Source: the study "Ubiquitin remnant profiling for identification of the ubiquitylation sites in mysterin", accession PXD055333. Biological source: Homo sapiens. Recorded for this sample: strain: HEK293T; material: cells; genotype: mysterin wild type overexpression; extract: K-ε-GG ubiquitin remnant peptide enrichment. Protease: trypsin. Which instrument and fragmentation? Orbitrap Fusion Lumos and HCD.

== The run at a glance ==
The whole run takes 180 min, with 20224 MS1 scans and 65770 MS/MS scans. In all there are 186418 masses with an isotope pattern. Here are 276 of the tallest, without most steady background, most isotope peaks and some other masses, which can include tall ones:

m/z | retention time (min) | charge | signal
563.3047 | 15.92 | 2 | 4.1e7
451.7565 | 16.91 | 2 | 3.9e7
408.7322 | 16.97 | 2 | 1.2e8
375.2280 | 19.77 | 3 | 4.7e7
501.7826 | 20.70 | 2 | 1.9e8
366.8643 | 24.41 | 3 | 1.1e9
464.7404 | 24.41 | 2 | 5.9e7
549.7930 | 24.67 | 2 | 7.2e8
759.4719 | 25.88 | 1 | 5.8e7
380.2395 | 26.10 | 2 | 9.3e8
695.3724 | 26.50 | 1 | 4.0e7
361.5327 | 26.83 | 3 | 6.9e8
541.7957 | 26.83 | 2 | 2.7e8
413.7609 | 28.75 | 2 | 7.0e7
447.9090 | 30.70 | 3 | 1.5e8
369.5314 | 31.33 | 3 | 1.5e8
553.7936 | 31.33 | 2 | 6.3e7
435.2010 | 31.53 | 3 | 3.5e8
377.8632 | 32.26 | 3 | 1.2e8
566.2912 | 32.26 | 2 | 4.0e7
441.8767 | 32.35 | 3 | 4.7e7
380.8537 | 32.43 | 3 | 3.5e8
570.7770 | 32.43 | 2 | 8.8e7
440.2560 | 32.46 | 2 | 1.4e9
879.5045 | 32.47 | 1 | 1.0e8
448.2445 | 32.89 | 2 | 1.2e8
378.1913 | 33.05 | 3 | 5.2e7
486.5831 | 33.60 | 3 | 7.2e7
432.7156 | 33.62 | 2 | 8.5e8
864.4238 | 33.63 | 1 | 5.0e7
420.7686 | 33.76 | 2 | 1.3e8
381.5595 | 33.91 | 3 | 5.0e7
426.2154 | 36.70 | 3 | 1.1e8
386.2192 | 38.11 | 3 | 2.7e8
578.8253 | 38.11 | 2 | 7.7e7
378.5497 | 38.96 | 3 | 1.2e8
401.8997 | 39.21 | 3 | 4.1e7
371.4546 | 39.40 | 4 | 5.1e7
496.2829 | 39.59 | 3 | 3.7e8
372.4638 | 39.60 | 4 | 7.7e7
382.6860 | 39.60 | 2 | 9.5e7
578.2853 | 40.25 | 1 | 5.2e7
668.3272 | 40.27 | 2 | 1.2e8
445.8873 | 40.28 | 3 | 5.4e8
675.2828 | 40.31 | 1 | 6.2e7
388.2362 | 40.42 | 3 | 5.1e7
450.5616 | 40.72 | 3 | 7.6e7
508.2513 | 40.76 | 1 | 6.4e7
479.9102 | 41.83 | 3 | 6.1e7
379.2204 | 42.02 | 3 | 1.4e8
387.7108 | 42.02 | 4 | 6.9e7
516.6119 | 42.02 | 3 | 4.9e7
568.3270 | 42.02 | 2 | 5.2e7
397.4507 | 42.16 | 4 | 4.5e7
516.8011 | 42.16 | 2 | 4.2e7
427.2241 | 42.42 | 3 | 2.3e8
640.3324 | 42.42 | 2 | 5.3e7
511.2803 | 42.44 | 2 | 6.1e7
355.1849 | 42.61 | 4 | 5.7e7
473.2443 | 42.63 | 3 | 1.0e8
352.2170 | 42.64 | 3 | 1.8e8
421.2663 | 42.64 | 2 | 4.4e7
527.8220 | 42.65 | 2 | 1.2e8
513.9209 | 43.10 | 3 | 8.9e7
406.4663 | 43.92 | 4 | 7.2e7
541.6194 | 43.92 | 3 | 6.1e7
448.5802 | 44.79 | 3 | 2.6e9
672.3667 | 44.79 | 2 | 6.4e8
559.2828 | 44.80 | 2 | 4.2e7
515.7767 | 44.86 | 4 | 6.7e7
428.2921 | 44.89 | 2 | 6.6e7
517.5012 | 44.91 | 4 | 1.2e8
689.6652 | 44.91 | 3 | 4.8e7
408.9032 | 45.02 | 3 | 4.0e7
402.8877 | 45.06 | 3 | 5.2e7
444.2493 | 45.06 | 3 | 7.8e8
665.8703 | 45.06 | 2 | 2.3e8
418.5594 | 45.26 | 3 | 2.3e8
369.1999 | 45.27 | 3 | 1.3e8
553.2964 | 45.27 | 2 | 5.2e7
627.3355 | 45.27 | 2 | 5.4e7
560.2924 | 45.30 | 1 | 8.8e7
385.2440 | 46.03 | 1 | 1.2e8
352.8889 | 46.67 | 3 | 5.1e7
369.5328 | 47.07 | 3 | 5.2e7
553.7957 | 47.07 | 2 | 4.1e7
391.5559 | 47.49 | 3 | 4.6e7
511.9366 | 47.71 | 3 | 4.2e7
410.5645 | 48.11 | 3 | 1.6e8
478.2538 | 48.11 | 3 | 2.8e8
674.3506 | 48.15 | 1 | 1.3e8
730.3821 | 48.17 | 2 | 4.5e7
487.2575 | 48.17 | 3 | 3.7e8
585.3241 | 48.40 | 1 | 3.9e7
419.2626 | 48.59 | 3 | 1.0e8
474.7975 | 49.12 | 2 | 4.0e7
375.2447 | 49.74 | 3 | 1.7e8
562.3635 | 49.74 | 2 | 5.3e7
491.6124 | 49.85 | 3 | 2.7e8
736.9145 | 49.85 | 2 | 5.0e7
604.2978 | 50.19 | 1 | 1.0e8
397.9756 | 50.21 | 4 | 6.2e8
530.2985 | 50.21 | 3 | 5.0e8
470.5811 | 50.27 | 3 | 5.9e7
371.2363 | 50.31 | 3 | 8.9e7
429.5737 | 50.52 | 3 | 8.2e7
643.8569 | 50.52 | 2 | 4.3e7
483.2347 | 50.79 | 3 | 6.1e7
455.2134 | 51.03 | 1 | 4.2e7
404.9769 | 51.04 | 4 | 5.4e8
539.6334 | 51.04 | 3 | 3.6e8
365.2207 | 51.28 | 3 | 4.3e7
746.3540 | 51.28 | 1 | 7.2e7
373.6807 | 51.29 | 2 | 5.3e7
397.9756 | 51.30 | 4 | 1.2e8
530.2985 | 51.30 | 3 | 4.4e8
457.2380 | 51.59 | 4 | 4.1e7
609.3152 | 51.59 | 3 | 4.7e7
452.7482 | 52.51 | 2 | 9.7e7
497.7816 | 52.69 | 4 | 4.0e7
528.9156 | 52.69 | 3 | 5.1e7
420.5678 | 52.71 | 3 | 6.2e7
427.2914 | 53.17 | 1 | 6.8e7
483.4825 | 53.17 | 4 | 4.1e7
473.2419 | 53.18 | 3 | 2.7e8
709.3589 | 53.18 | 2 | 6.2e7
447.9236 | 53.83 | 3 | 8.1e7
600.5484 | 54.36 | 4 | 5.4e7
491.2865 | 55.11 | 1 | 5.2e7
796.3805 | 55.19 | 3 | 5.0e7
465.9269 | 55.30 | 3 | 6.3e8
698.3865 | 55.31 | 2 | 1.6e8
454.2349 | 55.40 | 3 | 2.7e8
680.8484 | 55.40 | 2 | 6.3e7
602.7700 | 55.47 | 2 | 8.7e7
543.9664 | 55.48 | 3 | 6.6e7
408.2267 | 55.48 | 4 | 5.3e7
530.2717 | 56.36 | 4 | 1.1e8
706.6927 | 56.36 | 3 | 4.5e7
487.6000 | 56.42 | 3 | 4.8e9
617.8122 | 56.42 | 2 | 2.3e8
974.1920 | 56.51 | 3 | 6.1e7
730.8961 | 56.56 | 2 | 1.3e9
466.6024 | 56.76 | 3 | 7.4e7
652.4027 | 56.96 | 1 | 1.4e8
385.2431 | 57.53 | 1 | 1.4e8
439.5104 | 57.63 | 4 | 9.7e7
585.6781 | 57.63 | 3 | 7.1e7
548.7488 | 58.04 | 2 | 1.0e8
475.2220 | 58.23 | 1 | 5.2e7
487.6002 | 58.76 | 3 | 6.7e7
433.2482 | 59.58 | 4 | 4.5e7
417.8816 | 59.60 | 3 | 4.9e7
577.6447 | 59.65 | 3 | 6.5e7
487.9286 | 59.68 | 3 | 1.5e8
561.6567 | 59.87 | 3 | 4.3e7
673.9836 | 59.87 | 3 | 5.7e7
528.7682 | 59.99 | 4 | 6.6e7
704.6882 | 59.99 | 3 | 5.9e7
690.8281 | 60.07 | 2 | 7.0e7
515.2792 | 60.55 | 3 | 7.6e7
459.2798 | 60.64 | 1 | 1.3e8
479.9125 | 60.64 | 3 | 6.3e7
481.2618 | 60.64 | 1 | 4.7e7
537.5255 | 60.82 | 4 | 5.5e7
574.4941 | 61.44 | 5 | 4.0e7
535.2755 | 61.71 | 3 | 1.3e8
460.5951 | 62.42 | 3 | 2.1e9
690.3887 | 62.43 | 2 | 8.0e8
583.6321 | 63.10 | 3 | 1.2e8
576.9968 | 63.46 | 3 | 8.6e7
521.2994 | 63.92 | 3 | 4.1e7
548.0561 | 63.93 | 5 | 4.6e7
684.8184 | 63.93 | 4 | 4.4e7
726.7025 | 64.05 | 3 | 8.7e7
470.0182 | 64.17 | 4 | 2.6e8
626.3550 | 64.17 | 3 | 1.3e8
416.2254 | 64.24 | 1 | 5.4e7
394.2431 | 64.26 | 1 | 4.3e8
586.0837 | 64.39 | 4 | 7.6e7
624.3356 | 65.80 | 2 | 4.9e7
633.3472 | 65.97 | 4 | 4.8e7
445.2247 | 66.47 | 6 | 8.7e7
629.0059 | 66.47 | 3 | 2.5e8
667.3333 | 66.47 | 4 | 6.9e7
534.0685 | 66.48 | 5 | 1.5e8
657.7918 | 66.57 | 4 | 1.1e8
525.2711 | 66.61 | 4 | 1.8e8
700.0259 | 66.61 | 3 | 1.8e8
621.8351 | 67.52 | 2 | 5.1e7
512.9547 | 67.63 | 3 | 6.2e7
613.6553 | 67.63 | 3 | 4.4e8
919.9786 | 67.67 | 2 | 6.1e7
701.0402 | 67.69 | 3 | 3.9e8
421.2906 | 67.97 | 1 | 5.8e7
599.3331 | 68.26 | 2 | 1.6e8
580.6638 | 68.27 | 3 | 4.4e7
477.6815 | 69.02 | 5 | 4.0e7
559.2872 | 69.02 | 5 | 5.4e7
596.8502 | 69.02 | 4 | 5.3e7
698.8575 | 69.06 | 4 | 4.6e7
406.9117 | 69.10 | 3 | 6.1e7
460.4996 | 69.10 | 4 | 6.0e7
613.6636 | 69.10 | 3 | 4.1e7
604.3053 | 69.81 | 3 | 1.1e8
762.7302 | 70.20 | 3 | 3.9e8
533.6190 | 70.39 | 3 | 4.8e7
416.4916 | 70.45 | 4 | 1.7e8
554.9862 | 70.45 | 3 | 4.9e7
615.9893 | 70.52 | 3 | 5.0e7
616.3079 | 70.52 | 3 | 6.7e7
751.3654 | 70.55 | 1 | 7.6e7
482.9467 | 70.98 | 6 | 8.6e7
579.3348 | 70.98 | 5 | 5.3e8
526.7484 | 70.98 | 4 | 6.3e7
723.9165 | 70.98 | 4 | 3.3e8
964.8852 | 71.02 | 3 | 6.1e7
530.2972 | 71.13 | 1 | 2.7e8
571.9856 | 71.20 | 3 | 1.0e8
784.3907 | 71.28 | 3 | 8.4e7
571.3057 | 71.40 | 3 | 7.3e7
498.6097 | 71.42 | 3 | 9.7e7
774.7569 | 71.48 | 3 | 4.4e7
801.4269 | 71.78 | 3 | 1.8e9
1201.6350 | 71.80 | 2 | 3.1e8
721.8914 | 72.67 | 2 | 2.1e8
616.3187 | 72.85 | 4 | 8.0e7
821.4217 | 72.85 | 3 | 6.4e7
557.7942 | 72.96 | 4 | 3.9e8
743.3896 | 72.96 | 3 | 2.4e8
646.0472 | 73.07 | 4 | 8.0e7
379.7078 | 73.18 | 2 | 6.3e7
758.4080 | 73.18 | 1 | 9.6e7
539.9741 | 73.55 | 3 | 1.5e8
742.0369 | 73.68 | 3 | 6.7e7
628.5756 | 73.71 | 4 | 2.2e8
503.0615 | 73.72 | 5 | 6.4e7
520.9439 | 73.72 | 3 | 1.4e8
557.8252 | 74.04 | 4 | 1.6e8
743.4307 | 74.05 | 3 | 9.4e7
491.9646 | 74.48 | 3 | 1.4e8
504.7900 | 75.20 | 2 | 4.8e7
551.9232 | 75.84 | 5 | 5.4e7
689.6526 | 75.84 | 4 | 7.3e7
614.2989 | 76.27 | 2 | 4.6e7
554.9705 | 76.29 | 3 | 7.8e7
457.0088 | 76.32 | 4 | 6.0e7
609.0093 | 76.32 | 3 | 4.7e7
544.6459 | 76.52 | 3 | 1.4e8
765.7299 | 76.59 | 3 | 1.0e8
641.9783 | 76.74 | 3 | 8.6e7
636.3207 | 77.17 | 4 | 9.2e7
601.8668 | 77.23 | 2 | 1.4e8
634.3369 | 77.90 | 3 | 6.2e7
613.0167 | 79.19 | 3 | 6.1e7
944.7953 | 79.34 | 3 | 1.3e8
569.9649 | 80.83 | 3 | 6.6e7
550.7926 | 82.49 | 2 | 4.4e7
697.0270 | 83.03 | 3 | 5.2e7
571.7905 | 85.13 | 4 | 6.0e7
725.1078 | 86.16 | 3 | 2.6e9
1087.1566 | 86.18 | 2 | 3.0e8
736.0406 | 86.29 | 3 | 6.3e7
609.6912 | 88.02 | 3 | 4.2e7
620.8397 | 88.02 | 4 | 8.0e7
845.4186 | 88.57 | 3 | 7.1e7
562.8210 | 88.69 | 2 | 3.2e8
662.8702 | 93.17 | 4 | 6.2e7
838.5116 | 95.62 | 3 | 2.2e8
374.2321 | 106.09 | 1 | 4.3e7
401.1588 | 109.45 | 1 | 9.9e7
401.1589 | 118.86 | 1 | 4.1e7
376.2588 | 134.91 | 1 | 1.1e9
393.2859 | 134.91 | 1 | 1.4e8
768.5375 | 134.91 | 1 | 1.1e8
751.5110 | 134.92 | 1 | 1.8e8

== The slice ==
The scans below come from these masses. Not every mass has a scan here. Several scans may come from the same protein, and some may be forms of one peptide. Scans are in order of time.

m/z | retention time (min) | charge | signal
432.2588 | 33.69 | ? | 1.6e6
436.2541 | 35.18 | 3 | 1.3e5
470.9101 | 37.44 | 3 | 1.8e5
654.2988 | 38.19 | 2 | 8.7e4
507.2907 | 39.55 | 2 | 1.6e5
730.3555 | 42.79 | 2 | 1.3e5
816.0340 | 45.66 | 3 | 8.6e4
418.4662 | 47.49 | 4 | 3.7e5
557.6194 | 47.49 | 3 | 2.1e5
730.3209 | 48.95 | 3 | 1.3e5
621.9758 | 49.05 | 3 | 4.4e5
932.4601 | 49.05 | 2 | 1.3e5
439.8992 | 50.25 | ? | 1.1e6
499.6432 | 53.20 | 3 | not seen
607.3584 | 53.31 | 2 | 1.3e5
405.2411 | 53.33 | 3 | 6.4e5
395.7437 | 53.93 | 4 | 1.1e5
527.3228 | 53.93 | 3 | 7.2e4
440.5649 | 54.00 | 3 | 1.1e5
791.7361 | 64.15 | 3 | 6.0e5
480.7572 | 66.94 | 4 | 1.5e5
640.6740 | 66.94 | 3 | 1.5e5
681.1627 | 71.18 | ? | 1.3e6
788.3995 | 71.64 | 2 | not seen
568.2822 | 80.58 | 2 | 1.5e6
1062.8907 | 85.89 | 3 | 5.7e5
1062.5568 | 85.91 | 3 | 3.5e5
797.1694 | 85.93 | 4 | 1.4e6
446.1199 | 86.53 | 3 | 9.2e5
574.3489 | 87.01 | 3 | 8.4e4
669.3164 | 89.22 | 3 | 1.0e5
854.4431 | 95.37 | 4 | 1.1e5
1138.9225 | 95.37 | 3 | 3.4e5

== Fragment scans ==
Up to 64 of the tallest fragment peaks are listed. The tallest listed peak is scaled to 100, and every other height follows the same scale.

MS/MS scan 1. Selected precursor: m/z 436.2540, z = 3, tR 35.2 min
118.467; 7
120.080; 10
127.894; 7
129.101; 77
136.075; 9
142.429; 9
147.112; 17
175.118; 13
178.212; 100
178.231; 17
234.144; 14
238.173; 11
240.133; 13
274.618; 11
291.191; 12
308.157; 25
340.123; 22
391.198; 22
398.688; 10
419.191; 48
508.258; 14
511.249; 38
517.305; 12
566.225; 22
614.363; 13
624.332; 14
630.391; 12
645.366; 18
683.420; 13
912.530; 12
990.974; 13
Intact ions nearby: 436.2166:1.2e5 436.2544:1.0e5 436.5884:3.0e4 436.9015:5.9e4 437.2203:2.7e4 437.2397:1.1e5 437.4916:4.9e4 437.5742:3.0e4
Assignment: KLK(+114.04)QAINYSK
Estimated confidence: 0.50
Alternative assignments: K(+114.04)LKQAINYSK (0.35)
Protein: E3 SUMO-protein ligase ZNF451 (ZNF451, Q9Y4E5)
Fragments explained for the first candidate:
- y1+, 147.112
- y2+, 234.144
- y4+, 511.249
- y5+, 624.332
- b5+, 683.420
- y1-H2O+, 129.101
- immonium Y, 136.075

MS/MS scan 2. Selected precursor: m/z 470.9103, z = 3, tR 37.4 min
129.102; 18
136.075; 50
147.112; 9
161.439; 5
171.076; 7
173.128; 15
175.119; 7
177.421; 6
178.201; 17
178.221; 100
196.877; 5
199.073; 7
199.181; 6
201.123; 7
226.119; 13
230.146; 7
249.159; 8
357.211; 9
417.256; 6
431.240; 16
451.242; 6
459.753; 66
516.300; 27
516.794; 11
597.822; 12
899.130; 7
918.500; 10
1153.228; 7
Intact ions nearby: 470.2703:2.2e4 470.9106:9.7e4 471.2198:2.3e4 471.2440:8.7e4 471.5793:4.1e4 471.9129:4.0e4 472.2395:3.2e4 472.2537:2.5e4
Assignment: ESYIC(+57.02)K(+114.04)VNRK
Estimated confidence: 0.98
Protein: E3 SUMO-protein ligase ZNF451 (ZNF451, Q9Y4E5)
Peaks accounted for:
- y1+, 147.112
- y3+, 417.256
- y6+, 918.500
- y6++, 459.753
- y7++, 516.300
- y8++, 597.822
- y1-H2O+, 129.102
- y6-NH3++, 451.242
- b2-H2O+, 199.073
- immonium Y, 136.075

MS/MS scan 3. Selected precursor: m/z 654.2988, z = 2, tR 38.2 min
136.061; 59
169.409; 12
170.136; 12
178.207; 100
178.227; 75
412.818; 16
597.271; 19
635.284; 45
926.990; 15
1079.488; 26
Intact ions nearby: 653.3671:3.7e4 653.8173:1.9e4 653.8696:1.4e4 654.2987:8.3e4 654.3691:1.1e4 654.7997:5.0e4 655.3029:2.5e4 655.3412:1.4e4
Assignment: IDDSK(+114.04)EAMER
Estimated confidence: 0.60
Alternative assignments: something else (0.40)
Protein: Transformer-2 protein homolog alpha (TRA2A, Q13595), if the peptide is right
Peaks accounted for:
- y5+, 635.284
- y8+, 1079.488

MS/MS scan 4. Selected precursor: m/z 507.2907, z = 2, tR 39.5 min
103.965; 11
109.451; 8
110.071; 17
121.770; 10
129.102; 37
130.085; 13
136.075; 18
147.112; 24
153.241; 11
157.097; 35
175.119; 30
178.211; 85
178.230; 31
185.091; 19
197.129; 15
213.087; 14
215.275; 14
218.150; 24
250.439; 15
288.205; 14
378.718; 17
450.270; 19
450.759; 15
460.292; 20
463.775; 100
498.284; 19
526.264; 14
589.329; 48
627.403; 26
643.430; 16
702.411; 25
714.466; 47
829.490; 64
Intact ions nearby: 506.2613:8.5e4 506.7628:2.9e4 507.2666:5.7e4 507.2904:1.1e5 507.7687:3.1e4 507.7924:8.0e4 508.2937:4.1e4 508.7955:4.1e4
Assignment: SPDAK(+114.04)ILR
Estimated confidence: 0.95
Protein: Transformation/transcription domain-associated protein (TRRAP, Q9Y4A5)
Peaks accounted for:
- y1+, 175.119
- y2+, 288.205
- y4+, 643.430
- y5+, 714.466
- y6+, 829.490
- y7++, 463.775
- b2+, 185.091
- a2+, 157.097
- p-H2O++, 498.284
- int PDAK(+114.04), 526.264

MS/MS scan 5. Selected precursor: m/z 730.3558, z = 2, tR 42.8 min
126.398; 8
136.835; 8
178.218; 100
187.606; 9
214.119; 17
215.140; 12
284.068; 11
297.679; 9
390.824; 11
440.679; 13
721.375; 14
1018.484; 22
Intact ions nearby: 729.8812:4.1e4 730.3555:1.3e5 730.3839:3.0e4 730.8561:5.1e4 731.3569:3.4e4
Assignment: VNVEHMTEK(+114.04)MK
Estimated confidence: 0.55
Alternative assignments: something else (0.45)
Protein: ATP-dependent 6-phosphofructokinase, liver type (PFKL, P17858), if the peptide is right
Peaks accounted for:
- y7+, 1018.484
- b2+, 214.119

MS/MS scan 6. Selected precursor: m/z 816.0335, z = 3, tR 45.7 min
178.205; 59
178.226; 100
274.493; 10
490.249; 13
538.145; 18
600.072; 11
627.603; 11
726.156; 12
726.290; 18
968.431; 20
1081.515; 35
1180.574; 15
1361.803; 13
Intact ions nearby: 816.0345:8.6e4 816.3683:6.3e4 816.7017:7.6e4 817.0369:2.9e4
Assignment: EKSDEEEQQYVIK(+114.04)C(+57.02)GTC(+57.02)TK
Estimated confidence: 0.60
Alternative assignments: something else (0.40)
Protein: E3 SUMO-protein ligase ZNF451 (ZNF451, Q9Y4E5), if the peptide is right
Peaks accounted for:
- y6+, 726.290
- y7+, 968.431
- y8+, 1081.515
- y9+, 1180.574

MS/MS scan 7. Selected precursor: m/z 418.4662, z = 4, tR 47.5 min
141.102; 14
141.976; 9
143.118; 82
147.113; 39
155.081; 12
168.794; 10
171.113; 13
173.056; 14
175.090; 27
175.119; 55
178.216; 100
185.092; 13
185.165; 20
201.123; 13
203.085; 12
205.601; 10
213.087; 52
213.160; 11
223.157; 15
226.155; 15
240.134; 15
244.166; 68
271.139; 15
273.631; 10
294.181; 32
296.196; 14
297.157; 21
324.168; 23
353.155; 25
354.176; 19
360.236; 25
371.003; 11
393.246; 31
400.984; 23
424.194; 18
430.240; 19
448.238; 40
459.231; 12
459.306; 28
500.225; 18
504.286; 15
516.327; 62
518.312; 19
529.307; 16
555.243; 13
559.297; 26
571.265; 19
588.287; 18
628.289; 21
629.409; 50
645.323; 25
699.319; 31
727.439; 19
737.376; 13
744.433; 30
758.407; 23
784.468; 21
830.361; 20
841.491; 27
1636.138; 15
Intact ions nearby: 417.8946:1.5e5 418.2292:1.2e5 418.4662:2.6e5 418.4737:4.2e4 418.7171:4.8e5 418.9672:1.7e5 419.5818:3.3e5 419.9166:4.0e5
Assignment: MASGHAFQPDLVK(+114.04)R
Estimated confidence: 0.99
Protein: Acetoacetyl-CoA synthetase (AACS, Q86V21)
Peaks accounted for:
- y1+, 175.119
- y3+, 516.327
- y4+, 629.409
- y5+, 744.433
- y6+, 841.491
- b2+, 203.085
- b8+, 830.361
- a2+, 175.090

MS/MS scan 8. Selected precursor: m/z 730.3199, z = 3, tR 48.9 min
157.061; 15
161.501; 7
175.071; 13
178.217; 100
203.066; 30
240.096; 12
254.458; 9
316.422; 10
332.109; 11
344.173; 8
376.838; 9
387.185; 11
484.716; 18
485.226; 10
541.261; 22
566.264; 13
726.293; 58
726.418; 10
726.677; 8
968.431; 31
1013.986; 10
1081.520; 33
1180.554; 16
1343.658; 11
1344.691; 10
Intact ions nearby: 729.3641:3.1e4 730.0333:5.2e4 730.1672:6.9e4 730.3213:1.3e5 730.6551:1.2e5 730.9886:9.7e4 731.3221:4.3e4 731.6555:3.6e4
Assignment: SDEEEQQYVIK(+114.04)C(+57.02)GTC(+57.02)TK
Estimated confidence: 0.90
Protein: E3 SUMO-protein ligase ZNF451 (ZNF451, Q9Y4E5)
Peaks accounted for:
- y5+, 566.264
- y6+, 726.293
- y7+, 968.431
- y7++, 484.716
- y8+, 1081.520
- y8++, 541.261
- y10+, 1343.658
- b2+, 203.066
- b3+, 332.109
- a2+, 175.071

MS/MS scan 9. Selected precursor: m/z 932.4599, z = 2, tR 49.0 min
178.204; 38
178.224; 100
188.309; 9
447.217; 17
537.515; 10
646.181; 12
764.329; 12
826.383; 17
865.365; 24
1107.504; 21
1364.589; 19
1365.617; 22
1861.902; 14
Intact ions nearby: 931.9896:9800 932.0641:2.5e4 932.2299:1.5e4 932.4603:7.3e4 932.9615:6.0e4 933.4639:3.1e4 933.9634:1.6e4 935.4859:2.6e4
Assignment: VISSIEQK(+114.04)TMADGNEK
Estimated confidence: 0.90
Protein: 14-3-3 protein eta (YWHAH, Q04917)
Peaks accounted for:
- y4+, 447.217
- y7+, 764.329
- y8+, 865.365
- y9+, 1107.504
- y11+, 1364.589
- y14++, 826.383

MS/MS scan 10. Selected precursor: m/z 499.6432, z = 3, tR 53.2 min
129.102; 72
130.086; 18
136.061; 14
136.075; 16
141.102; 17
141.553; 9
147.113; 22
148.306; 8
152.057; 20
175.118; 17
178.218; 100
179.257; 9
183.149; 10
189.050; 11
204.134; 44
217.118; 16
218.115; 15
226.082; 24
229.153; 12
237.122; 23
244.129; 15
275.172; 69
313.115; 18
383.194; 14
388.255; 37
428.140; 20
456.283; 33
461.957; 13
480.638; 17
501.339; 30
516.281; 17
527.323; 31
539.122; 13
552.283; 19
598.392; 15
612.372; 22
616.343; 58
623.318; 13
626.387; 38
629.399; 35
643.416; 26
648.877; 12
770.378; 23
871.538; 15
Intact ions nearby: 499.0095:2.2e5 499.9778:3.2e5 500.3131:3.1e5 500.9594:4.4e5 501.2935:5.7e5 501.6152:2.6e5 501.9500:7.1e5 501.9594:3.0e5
Assignment: KVEVAVK(+114.04)QIIAGK
Estimated confidence: 0.99
Protein: Acetoacetyl-CoA synthetase (AACS, Q86V21)
Peaks accounted for:
- y1+, 147.113
- y2+, 204.134
- y3+, 275.172
- y4+, 388.255
- y5+, 501.339
- y6+, 629.399
- y7+, 871.538
- b4+, 456.283
- b5+, 527.323
- b6+, 626.387
- y1-H2O+, 129.102
- y1-NH3+, 130.086
- y6-NH3+, 612.372
- a6+, 598.392

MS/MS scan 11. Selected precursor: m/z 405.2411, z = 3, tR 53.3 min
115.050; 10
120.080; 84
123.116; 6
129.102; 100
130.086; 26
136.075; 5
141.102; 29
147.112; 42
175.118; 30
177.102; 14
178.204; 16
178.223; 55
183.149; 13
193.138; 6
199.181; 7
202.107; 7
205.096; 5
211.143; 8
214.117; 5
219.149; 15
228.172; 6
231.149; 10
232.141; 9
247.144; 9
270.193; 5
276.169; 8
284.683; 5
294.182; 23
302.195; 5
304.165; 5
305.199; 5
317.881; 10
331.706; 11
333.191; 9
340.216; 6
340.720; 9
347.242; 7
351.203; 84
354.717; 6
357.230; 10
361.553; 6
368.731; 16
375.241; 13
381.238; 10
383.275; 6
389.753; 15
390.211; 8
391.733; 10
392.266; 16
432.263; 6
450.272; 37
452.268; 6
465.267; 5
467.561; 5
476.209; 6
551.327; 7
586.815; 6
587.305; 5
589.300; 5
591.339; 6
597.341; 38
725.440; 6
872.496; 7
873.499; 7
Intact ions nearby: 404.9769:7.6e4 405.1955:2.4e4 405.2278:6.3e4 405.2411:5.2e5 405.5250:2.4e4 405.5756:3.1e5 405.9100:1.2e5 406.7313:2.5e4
Assignment: KVFK(+114.04)FVGFK
Estimated confidence: 0.98
Protein: A-kinase anchor protein 12 (AKAP12, Q02952)
Peaks accounted for:
- y1+, 147.112
- y2+, 294.182
- y3+, 351.203
- y4+, 450.272
- y5+, 597.341
- b2+, 228.172
- b3+, 375.241
- b6++, 432.263
- y1-H2O+, 129.102
- y1-NH3+, 130.086
- y2-H2O+, 276.169
- y3-H2O+, 333.191
- b2-NH3+, 211.143
- b3-H2O+, 357.230
- a3+, 347.242
- int FVG, 304.165
- immonium F, 120.080

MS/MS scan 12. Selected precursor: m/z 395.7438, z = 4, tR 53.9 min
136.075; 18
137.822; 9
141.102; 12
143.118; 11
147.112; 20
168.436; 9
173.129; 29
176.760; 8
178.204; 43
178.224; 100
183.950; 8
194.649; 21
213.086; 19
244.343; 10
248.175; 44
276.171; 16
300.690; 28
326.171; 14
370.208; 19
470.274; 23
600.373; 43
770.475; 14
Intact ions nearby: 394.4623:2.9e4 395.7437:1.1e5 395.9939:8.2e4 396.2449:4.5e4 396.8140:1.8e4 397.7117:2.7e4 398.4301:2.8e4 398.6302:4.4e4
Assignment: LQQVVK(+114.04)GLPDLKK
Estimated confidence: 0.90
Protein: Acetoacetyl-CoA synthetase (AACS, Q86V21)
Peaks accounted for:
- y1+, 147.112
- y3++, 194.649
- y5+, 600.373
- y5++, 300.690
- y7+, 770.475
- b3+, 370.208
- int LPD, 326.171

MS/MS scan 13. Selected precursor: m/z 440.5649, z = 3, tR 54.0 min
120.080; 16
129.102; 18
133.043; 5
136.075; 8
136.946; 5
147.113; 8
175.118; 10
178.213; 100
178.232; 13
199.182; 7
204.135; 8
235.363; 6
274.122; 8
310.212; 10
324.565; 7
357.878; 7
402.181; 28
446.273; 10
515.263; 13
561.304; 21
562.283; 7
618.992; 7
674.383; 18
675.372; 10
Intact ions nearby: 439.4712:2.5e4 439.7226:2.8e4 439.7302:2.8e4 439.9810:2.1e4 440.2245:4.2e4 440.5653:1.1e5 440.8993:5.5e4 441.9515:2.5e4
Assignment: C(+57.02)LQIMLDK(+114.04)GK
Estimated confidence: 0.99
Protein: E3 SUMO-protein ligase ZNF451 (ZNF451, Q9Y4E5)
Peaks accounted for:
- y1+, 147.113
- y2+, 204.135
- y3+, 446.273
- y4+, 561.304
- y5+, 674.383
- b2+, 274.122
- b3+, 402.181
- b4+, 515.263
- y1-H2O+, 129.102
- a1+, 133.043

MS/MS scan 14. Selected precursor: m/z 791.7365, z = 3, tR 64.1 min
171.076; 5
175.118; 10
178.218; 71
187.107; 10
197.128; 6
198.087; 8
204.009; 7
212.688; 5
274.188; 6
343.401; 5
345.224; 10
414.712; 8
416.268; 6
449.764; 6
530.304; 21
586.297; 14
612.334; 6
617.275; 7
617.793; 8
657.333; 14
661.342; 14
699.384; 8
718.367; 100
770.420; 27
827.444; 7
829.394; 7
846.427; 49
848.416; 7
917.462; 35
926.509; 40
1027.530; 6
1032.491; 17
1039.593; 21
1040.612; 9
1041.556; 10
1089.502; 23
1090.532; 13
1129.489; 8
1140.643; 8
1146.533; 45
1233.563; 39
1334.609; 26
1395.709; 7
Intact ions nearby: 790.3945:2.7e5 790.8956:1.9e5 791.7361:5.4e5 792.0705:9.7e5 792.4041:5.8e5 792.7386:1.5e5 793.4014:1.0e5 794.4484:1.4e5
Assignment: ASGAGK(+114.04)AIGVLTSGGDAQGMNAAVR
Estimated confidence: 0.99
Protein: ATP-dependent 6-phosphofructokinase, liver type (PFKL, P17858)
Peaks accounted for:
- y1+, 175.118
- y2+, 274.188
- y3+, 345.224
- y4+, 416.268
- y5+, 530.304
- y6+, 661.342
- y7+, 718.367
- y8+, 846.427
- y9+, 917.462
- y10+, 1032.491
- y11+, 1089.502
- y12+, 1146.533
- y13+, 1233.563
- y13++, 617.275
- y14+, 1334.609
- b6+, 586.297
- b7+, 657.333
- b8+, 770.420
- b9+, 827.444
- b10+, 926.509
- b11+, 1039.593
- b12+, 1140.643
- y8-NH3+, 829.394
- y12-NH3+, 1129.489
- b3-H2O+, 198.087
- b19-NH3++, 848.416

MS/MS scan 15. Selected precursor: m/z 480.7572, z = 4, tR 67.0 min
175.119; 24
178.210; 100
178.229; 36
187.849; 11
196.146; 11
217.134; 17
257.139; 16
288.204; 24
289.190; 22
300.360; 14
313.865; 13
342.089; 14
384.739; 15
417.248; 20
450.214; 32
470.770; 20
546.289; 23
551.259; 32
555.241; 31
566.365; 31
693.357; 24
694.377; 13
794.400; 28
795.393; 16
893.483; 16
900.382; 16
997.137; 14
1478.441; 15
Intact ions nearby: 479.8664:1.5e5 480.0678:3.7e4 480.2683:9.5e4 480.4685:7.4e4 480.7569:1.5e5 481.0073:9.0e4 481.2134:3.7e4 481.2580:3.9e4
Assignment: EGKEEIVK(+114.04)VTFEELR
Estimated confidence: 0.90
Alternative assignments: EGK(+114.04)EEIVKVTFEELR (0.10)
Protein: Acetoacetyl-CoA synthetase (AACS, Q86V21)
Fragments explained for the first candidate:
- y1+, 175.119
- y2+, 288.204
- y3+, 417.248
- y4+, 546.289
- y5+, 693.357
- y6+, 794.400
- y7+, 893.483
- b5-H2O+, 555.241

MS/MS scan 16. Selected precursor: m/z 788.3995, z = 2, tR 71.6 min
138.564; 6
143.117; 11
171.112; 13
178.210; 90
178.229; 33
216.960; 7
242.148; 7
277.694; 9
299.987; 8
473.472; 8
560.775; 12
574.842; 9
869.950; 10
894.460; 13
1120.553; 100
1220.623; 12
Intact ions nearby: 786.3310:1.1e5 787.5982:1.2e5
Assignment: GIADVPEWFK(+114.04)GSR
Estimated confidence: 0.90
Protein: Acetoacetyl-CoA synthetase (AACS, Q86V21)
Peaks accounted for:
- y6+, 894.460
- y8+, 1120.553
- y8++, 560.775
- b2+, 171.112
- b3+, 242.148
- a2+, 143.117

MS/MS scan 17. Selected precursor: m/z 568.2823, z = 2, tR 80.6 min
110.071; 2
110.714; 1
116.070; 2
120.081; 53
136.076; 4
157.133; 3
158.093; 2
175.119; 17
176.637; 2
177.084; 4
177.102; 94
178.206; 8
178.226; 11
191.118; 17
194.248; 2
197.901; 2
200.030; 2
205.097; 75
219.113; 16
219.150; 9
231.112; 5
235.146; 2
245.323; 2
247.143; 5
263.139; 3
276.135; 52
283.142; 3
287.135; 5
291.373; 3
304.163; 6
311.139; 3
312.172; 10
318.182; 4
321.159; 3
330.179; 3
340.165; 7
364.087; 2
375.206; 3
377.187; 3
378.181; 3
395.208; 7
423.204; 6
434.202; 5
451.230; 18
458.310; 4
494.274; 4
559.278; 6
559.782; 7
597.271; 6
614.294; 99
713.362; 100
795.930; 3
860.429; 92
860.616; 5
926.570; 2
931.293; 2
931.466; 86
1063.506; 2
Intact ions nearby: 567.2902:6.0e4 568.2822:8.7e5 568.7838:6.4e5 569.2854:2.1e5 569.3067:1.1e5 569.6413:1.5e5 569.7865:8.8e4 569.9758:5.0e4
Assignment: GFAFVYFER
Estimated confidence: 0.99
Protein: Transformer-2 protein homolog alpha (TRA2A, Q13595)
Peaks accounted for:
- y1+, 175.119
- y2+, 304.163
- y3+, 451.230
- y4+, 614.294
- y5+, 713.362
- y6+, 860.429
- y7+, 931.466
- b2+, 205.097
- b3+, 276.135
- b4+, 423.204
- y1-NH3+, 158.093
- y2-NH3+, 287.135
- y3-NH3+, 434.202
- y4-NH3+, 597.271
- a2+, 177.102
- a4+, 395.208
- p-H2O++, 559.278
- int FA-CO, 191.118
- int FA, 219.113
- int FV-CO, 219.150
- int VY-CO, 235.146
- int FV, 247.143
- int VY, 263.139
- int YF-CO, 283.142
- int YF, 311.139
- int AFV, 318.182
- immonium F, 120.081
- immonium Y, 136.076
- p-H2O++ 13C, 559.782

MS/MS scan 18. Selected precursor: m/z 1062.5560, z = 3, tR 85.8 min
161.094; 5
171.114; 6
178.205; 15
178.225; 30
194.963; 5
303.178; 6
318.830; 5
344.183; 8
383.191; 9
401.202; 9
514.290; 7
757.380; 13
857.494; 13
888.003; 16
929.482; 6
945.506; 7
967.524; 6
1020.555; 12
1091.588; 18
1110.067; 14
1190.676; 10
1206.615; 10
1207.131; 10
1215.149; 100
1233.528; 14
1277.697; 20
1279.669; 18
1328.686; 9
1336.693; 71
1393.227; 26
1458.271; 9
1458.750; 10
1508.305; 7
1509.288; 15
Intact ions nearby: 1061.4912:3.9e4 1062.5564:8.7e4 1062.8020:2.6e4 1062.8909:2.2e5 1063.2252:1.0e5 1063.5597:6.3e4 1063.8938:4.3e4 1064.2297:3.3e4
Assignment: AVTELNEPLSNEDRNLLSVAYK(+114.04)NVVGAR
Estimated confidence: 0.90
Protein: 14-3-3 protein eta (YWHAH, Q04917)
Peaks accounted for:
- y3+, 303.178
- y7+, 857.494
- y8+, 1020.555
- y9+, 1091.588
- y10+, 1190.676
- y11+, 1277.697
- y19++, 1110.067
- y21++, 1215.149
- y22++, 1279.669
- y23++, 1336.693
- y24++, 1393.227
- y26++, 1508.305
- b2+, 171.114
- b4+, 401.202
- b5+, 514.290
- b7+, 757.380
- b9+, 967.524
- y21-NH3++, 1206.615
- b4-H2O+, 383.191
- int TEL, 344.183

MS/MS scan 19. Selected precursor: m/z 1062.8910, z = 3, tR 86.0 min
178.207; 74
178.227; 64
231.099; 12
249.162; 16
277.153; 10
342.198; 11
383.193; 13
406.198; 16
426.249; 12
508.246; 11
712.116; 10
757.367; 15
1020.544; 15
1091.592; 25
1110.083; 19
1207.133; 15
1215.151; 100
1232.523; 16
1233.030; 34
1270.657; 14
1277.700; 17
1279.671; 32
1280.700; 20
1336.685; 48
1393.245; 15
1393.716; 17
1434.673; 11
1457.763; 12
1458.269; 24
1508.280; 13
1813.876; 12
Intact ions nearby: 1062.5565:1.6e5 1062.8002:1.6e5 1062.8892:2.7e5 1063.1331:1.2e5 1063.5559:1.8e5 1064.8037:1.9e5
Assignment: AVTELNEPLSNEDRNLLSVAYK(+114.04)NVVGAR via the M+1 peak
Estimated confidence: 0.90
Protein: 14-3-3 protein eta (YWHAH, Q04917)
Peaks accounted for:
- y8+, 1020.544
- y9+, 1091.592
- y11+, 1277.700
- y19++, 1110.083
- y21++, 1215.151
- y22++, 1279.671
- y23++, 1336.685
- y24++, 1393.245
- y25++, 1457.763
- y26++, 1508.280
- b7+, 757.367
- y22-H2O++, 1270.657
- b4-H2O+, 383.193
- int TE, 231.099
- y25++ 13C, 1458.269

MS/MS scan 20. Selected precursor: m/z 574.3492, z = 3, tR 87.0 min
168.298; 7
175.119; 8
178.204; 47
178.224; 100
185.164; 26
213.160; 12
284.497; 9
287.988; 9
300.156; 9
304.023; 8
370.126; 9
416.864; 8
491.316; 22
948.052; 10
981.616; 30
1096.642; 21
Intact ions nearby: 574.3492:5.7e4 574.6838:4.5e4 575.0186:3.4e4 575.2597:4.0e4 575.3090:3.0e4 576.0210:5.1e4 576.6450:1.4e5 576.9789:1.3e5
Assignment: VIAIDIDPVK(+114.04)IALAR
Estimated confidence: 0.90
Protein: Trimethylguanosine synthase (TGS1, Q96RS0)
Peaks accounted for:
- y1+, 175.119
- y8+, 981.616
- y8++, 491.316
- y9+, 1096.642
- b2+, 213.160
- a2+, 185.164
- int AID, 300.156

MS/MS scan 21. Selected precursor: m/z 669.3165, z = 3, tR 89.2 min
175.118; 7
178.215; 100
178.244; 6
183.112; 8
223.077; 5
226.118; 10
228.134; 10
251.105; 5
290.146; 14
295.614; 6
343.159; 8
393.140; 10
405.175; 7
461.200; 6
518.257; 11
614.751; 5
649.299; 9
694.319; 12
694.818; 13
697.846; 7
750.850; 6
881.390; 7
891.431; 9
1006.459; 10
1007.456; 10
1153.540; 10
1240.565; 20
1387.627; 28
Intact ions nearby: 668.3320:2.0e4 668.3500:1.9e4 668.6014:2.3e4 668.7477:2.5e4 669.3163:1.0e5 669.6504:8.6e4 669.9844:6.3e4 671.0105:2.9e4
Assignment: LNDYIFSFDK(+114.04)MLDDR
Estimated confidence: 0.99
Protein: Arginine--tRNA ligase, cytoplasmic (RARS1, P54136)
Peaks accounted for:
- y1+, 175.118
- y2+, 290.146
- y3+, 405.175
- y4+, 518.257
- y5+, 649.299
- y6+, 891.431
- y7+, 1006.459
- y8+, 1153.540
- y9+, 1240.565
- y10+, 1387.627
- y10++, 694.319
- y11++, 750.850
- b2+, 228.134
- b3+, 343.159
- y13-NH3++, 881.390
- int NDY, 393.140
- y10++ 13C, 694.818
- y7+ 13C, 1007.456

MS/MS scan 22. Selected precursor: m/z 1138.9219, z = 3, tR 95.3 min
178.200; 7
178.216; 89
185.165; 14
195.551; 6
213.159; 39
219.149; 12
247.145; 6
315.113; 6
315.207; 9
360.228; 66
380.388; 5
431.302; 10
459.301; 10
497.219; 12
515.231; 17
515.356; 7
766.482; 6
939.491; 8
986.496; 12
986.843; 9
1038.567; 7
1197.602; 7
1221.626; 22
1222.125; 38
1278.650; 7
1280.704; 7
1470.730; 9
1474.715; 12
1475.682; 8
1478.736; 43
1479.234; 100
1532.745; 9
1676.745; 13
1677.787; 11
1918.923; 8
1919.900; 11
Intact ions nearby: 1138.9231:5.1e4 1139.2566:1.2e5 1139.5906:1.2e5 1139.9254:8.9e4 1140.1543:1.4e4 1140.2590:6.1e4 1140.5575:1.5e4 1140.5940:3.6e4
Assignment: IVFVPGC(+57.02)SIPLTIVK(+114.04)SDGGYTYDTSDLAAIK
Estimated confidence: 0.90
Protein: Arginine--tRNA ligase, cytoplasmic (RARS1, P54136)
Peaks accounted for:
- y5+, 515.356
- y11+, 1197.602
- y14+, 1474.715
- y16+, 1676.745
- y17+, 1918.923
- y22++, 1221.626
- y27++, 1478.736
- b2+, 213.159
- b3+, 360.228
- b4+, 459.301
- a2+, 185.165
- a4+, 431.302
- int PGC(+57.02), 315.113
- int PGC(+57.02)SI, 515.231
- int PLTIVK(+114.04), 766.482
- y22++ 13C, 1222.125
- y27++ 13C, 1479.234

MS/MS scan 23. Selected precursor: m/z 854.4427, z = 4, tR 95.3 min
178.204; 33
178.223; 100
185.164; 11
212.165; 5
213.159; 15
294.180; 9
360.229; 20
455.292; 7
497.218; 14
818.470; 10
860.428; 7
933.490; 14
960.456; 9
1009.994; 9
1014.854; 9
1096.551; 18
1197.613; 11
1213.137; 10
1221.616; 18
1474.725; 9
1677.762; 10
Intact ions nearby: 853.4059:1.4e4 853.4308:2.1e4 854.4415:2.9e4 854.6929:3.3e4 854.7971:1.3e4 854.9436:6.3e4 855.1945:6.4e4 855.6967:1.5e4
Same neutral mass as scan 22, in a different charge state and at about the same time. The peaks in common include scan 22's b2+, b3+, y11+, y14+ and y22++.
Assignment: IVFVPGC(+57.02)SIPLTIVK(+114.04)SDGGYTYDTSDLAAIK
Estimated confidence: 0.90
Protein: Arginine--tRNA ligase, cytoplasmic (RARS1, P54136)
Peaks accounted for:
- y8+, 818.470
- y9+, 933.490
- y10+, 1096.551
- y11+, 1197.613
- y14+, 1474.725
- y22++, 1221.616
- b2+, 213.159
- b3+, 360.229
- b8+, 860.428
- a2+, 185.164

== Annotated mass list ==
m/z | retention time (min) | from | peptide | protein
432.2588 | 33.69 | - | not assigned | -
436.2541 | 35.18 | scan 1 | KLK(+114.04)QAINYSK (site uncertain) | ZNF451
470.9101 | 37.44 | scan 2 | ESYIC(+57.02)K(+114.04)VNRK | ZNF451
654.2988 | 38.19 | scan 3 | IDDSK(+114.04)EAMER (uncertain) | TRA2A, if the peptide is right
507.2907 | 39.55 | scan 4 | SPDAK(+114.04)ILR | TRRAP
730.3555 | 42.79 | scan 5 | VNVEHMTEK(+114.04)MK (uncertain) | PFKL, if the peptide is right
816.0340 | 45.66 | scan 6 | EKSDEEEQQYVIK(+114.04)C(+57.02)GTC(+57.02)TK (uncertain) | ZNF451, if the peptide is right
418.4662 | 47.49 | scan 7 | MASGHAFQPDLVK(+114.04)R | AACS
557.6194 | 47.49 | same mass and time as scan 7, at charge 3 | MASGHAFQPDLVK(+114.04)R | AACS
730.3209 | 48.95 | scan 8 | SDEEEQQYVIK(+114.04)C(+57.02)GTC(+57.02)TK | ZNF451
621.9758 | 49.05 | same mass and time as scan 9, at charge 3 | VISSIEQK(+114.04)TMADGNEK | YWHAH
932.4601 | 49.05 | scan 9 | VISSIEQK(+114.04)TMADGNEK | YWHAH
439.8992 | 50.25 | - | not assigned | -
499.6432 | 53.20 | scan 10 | KVEVAVK(+114.04)QIIAGK | AACS
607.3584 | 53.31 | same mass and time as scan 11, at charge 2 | KVFK(+114.04)FVGFK | AKAP12
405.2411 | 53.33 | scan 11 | KVFK(+114.04)FVGFK | AKAP12
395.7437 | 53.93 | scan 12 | LQQVVK(+114.04)GLPDLKK | AACS
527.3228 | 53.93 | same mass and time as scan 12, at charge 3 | LQQVVK(+114.04)GLPDLKK | AACS
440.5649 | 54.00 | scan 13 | C(+57.02)LQIMLDK(+114.04)GK | ZNF451
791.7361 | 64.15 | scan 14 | ASGAGK(+114.04)AIGVLTSGGDAQGMNAAVR | PFKL
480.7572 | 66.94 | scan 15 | EGKEEIVK(+114.04)VTFEELR (site uncertain) | AACS
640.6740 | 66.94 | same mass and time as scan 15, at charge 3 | EGKEEIVK(+114.04)VTFEELR (site uncertain) | AACS
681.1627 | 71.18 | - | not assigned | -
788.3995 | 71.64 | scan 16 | GIADVPEWFK(+114.04)GSR | AACS
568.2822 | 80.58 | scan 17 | GFAFVYFER | TRA2A
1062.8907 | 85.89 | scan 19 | AVTELNEPLSNEDRNLLSVAYK(+114.04)NVVGAR via the M+1 peak | YWHAH
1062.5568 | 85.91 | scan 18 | AVTELNEPLSNEDRNLLSVAYK(+114.04)NVVGAR | YWHAH
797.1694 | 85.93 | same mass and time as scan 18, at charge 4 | AVTELNEPLSNEDRNLLSVAYK(+114.04)NVVGAR | YWHAH
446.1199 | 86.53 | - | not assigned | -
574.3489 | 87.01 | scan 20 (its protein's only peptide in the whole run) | VIAIDIDPVK(+114.04)IALAR | TGS1 (rests on one peptide)
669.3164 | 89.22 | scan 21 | LNDYIFSFDK(+114.04)MLDDR | RARS1
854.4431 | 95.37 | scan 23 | IVFVPGC(+57.02)SIPLTIVK(+114.04)SDGGYTYDTSDLAAIK | RARS1
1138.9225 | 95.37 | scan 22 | IVFVPGC(+57.02)SIPLTIVK(+114.04)SDGGYTYDTSDLAAIK | RARS1

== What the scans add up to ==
- Scans 1, 2, 8 and 13: 4 peptides of E3 SUMO-protein ligase ZNF451 (ZNF451, Q9Y4E5). These scans cover residues 726-735, 741-750, 780-796 and 843-852 of its 1061 residues. Scan 6 may belong here too.
- Scans 7, 10, 12, 15 and 16: 5 peptides of Acetoacetyl-CoA synthetase (AACS, Q86V21). These scans cover residues 86-98, 121-135, 223-235, 589-602 and 634-646 of its 672 residues.
- Scans 9, 18 and 19: 2 peptides of 14-3-3 protein eta (YWHAH, Q04917). These scans cover residues 29-56 and 62-77 of its 246 residues.
- Scans 21, 22 and 23: 2 peptides of Arginine--tRNA ligase, cytoplasmic (RARS1, P54136). These scans cover residues 363-393 and 513-527 of its 660 residues.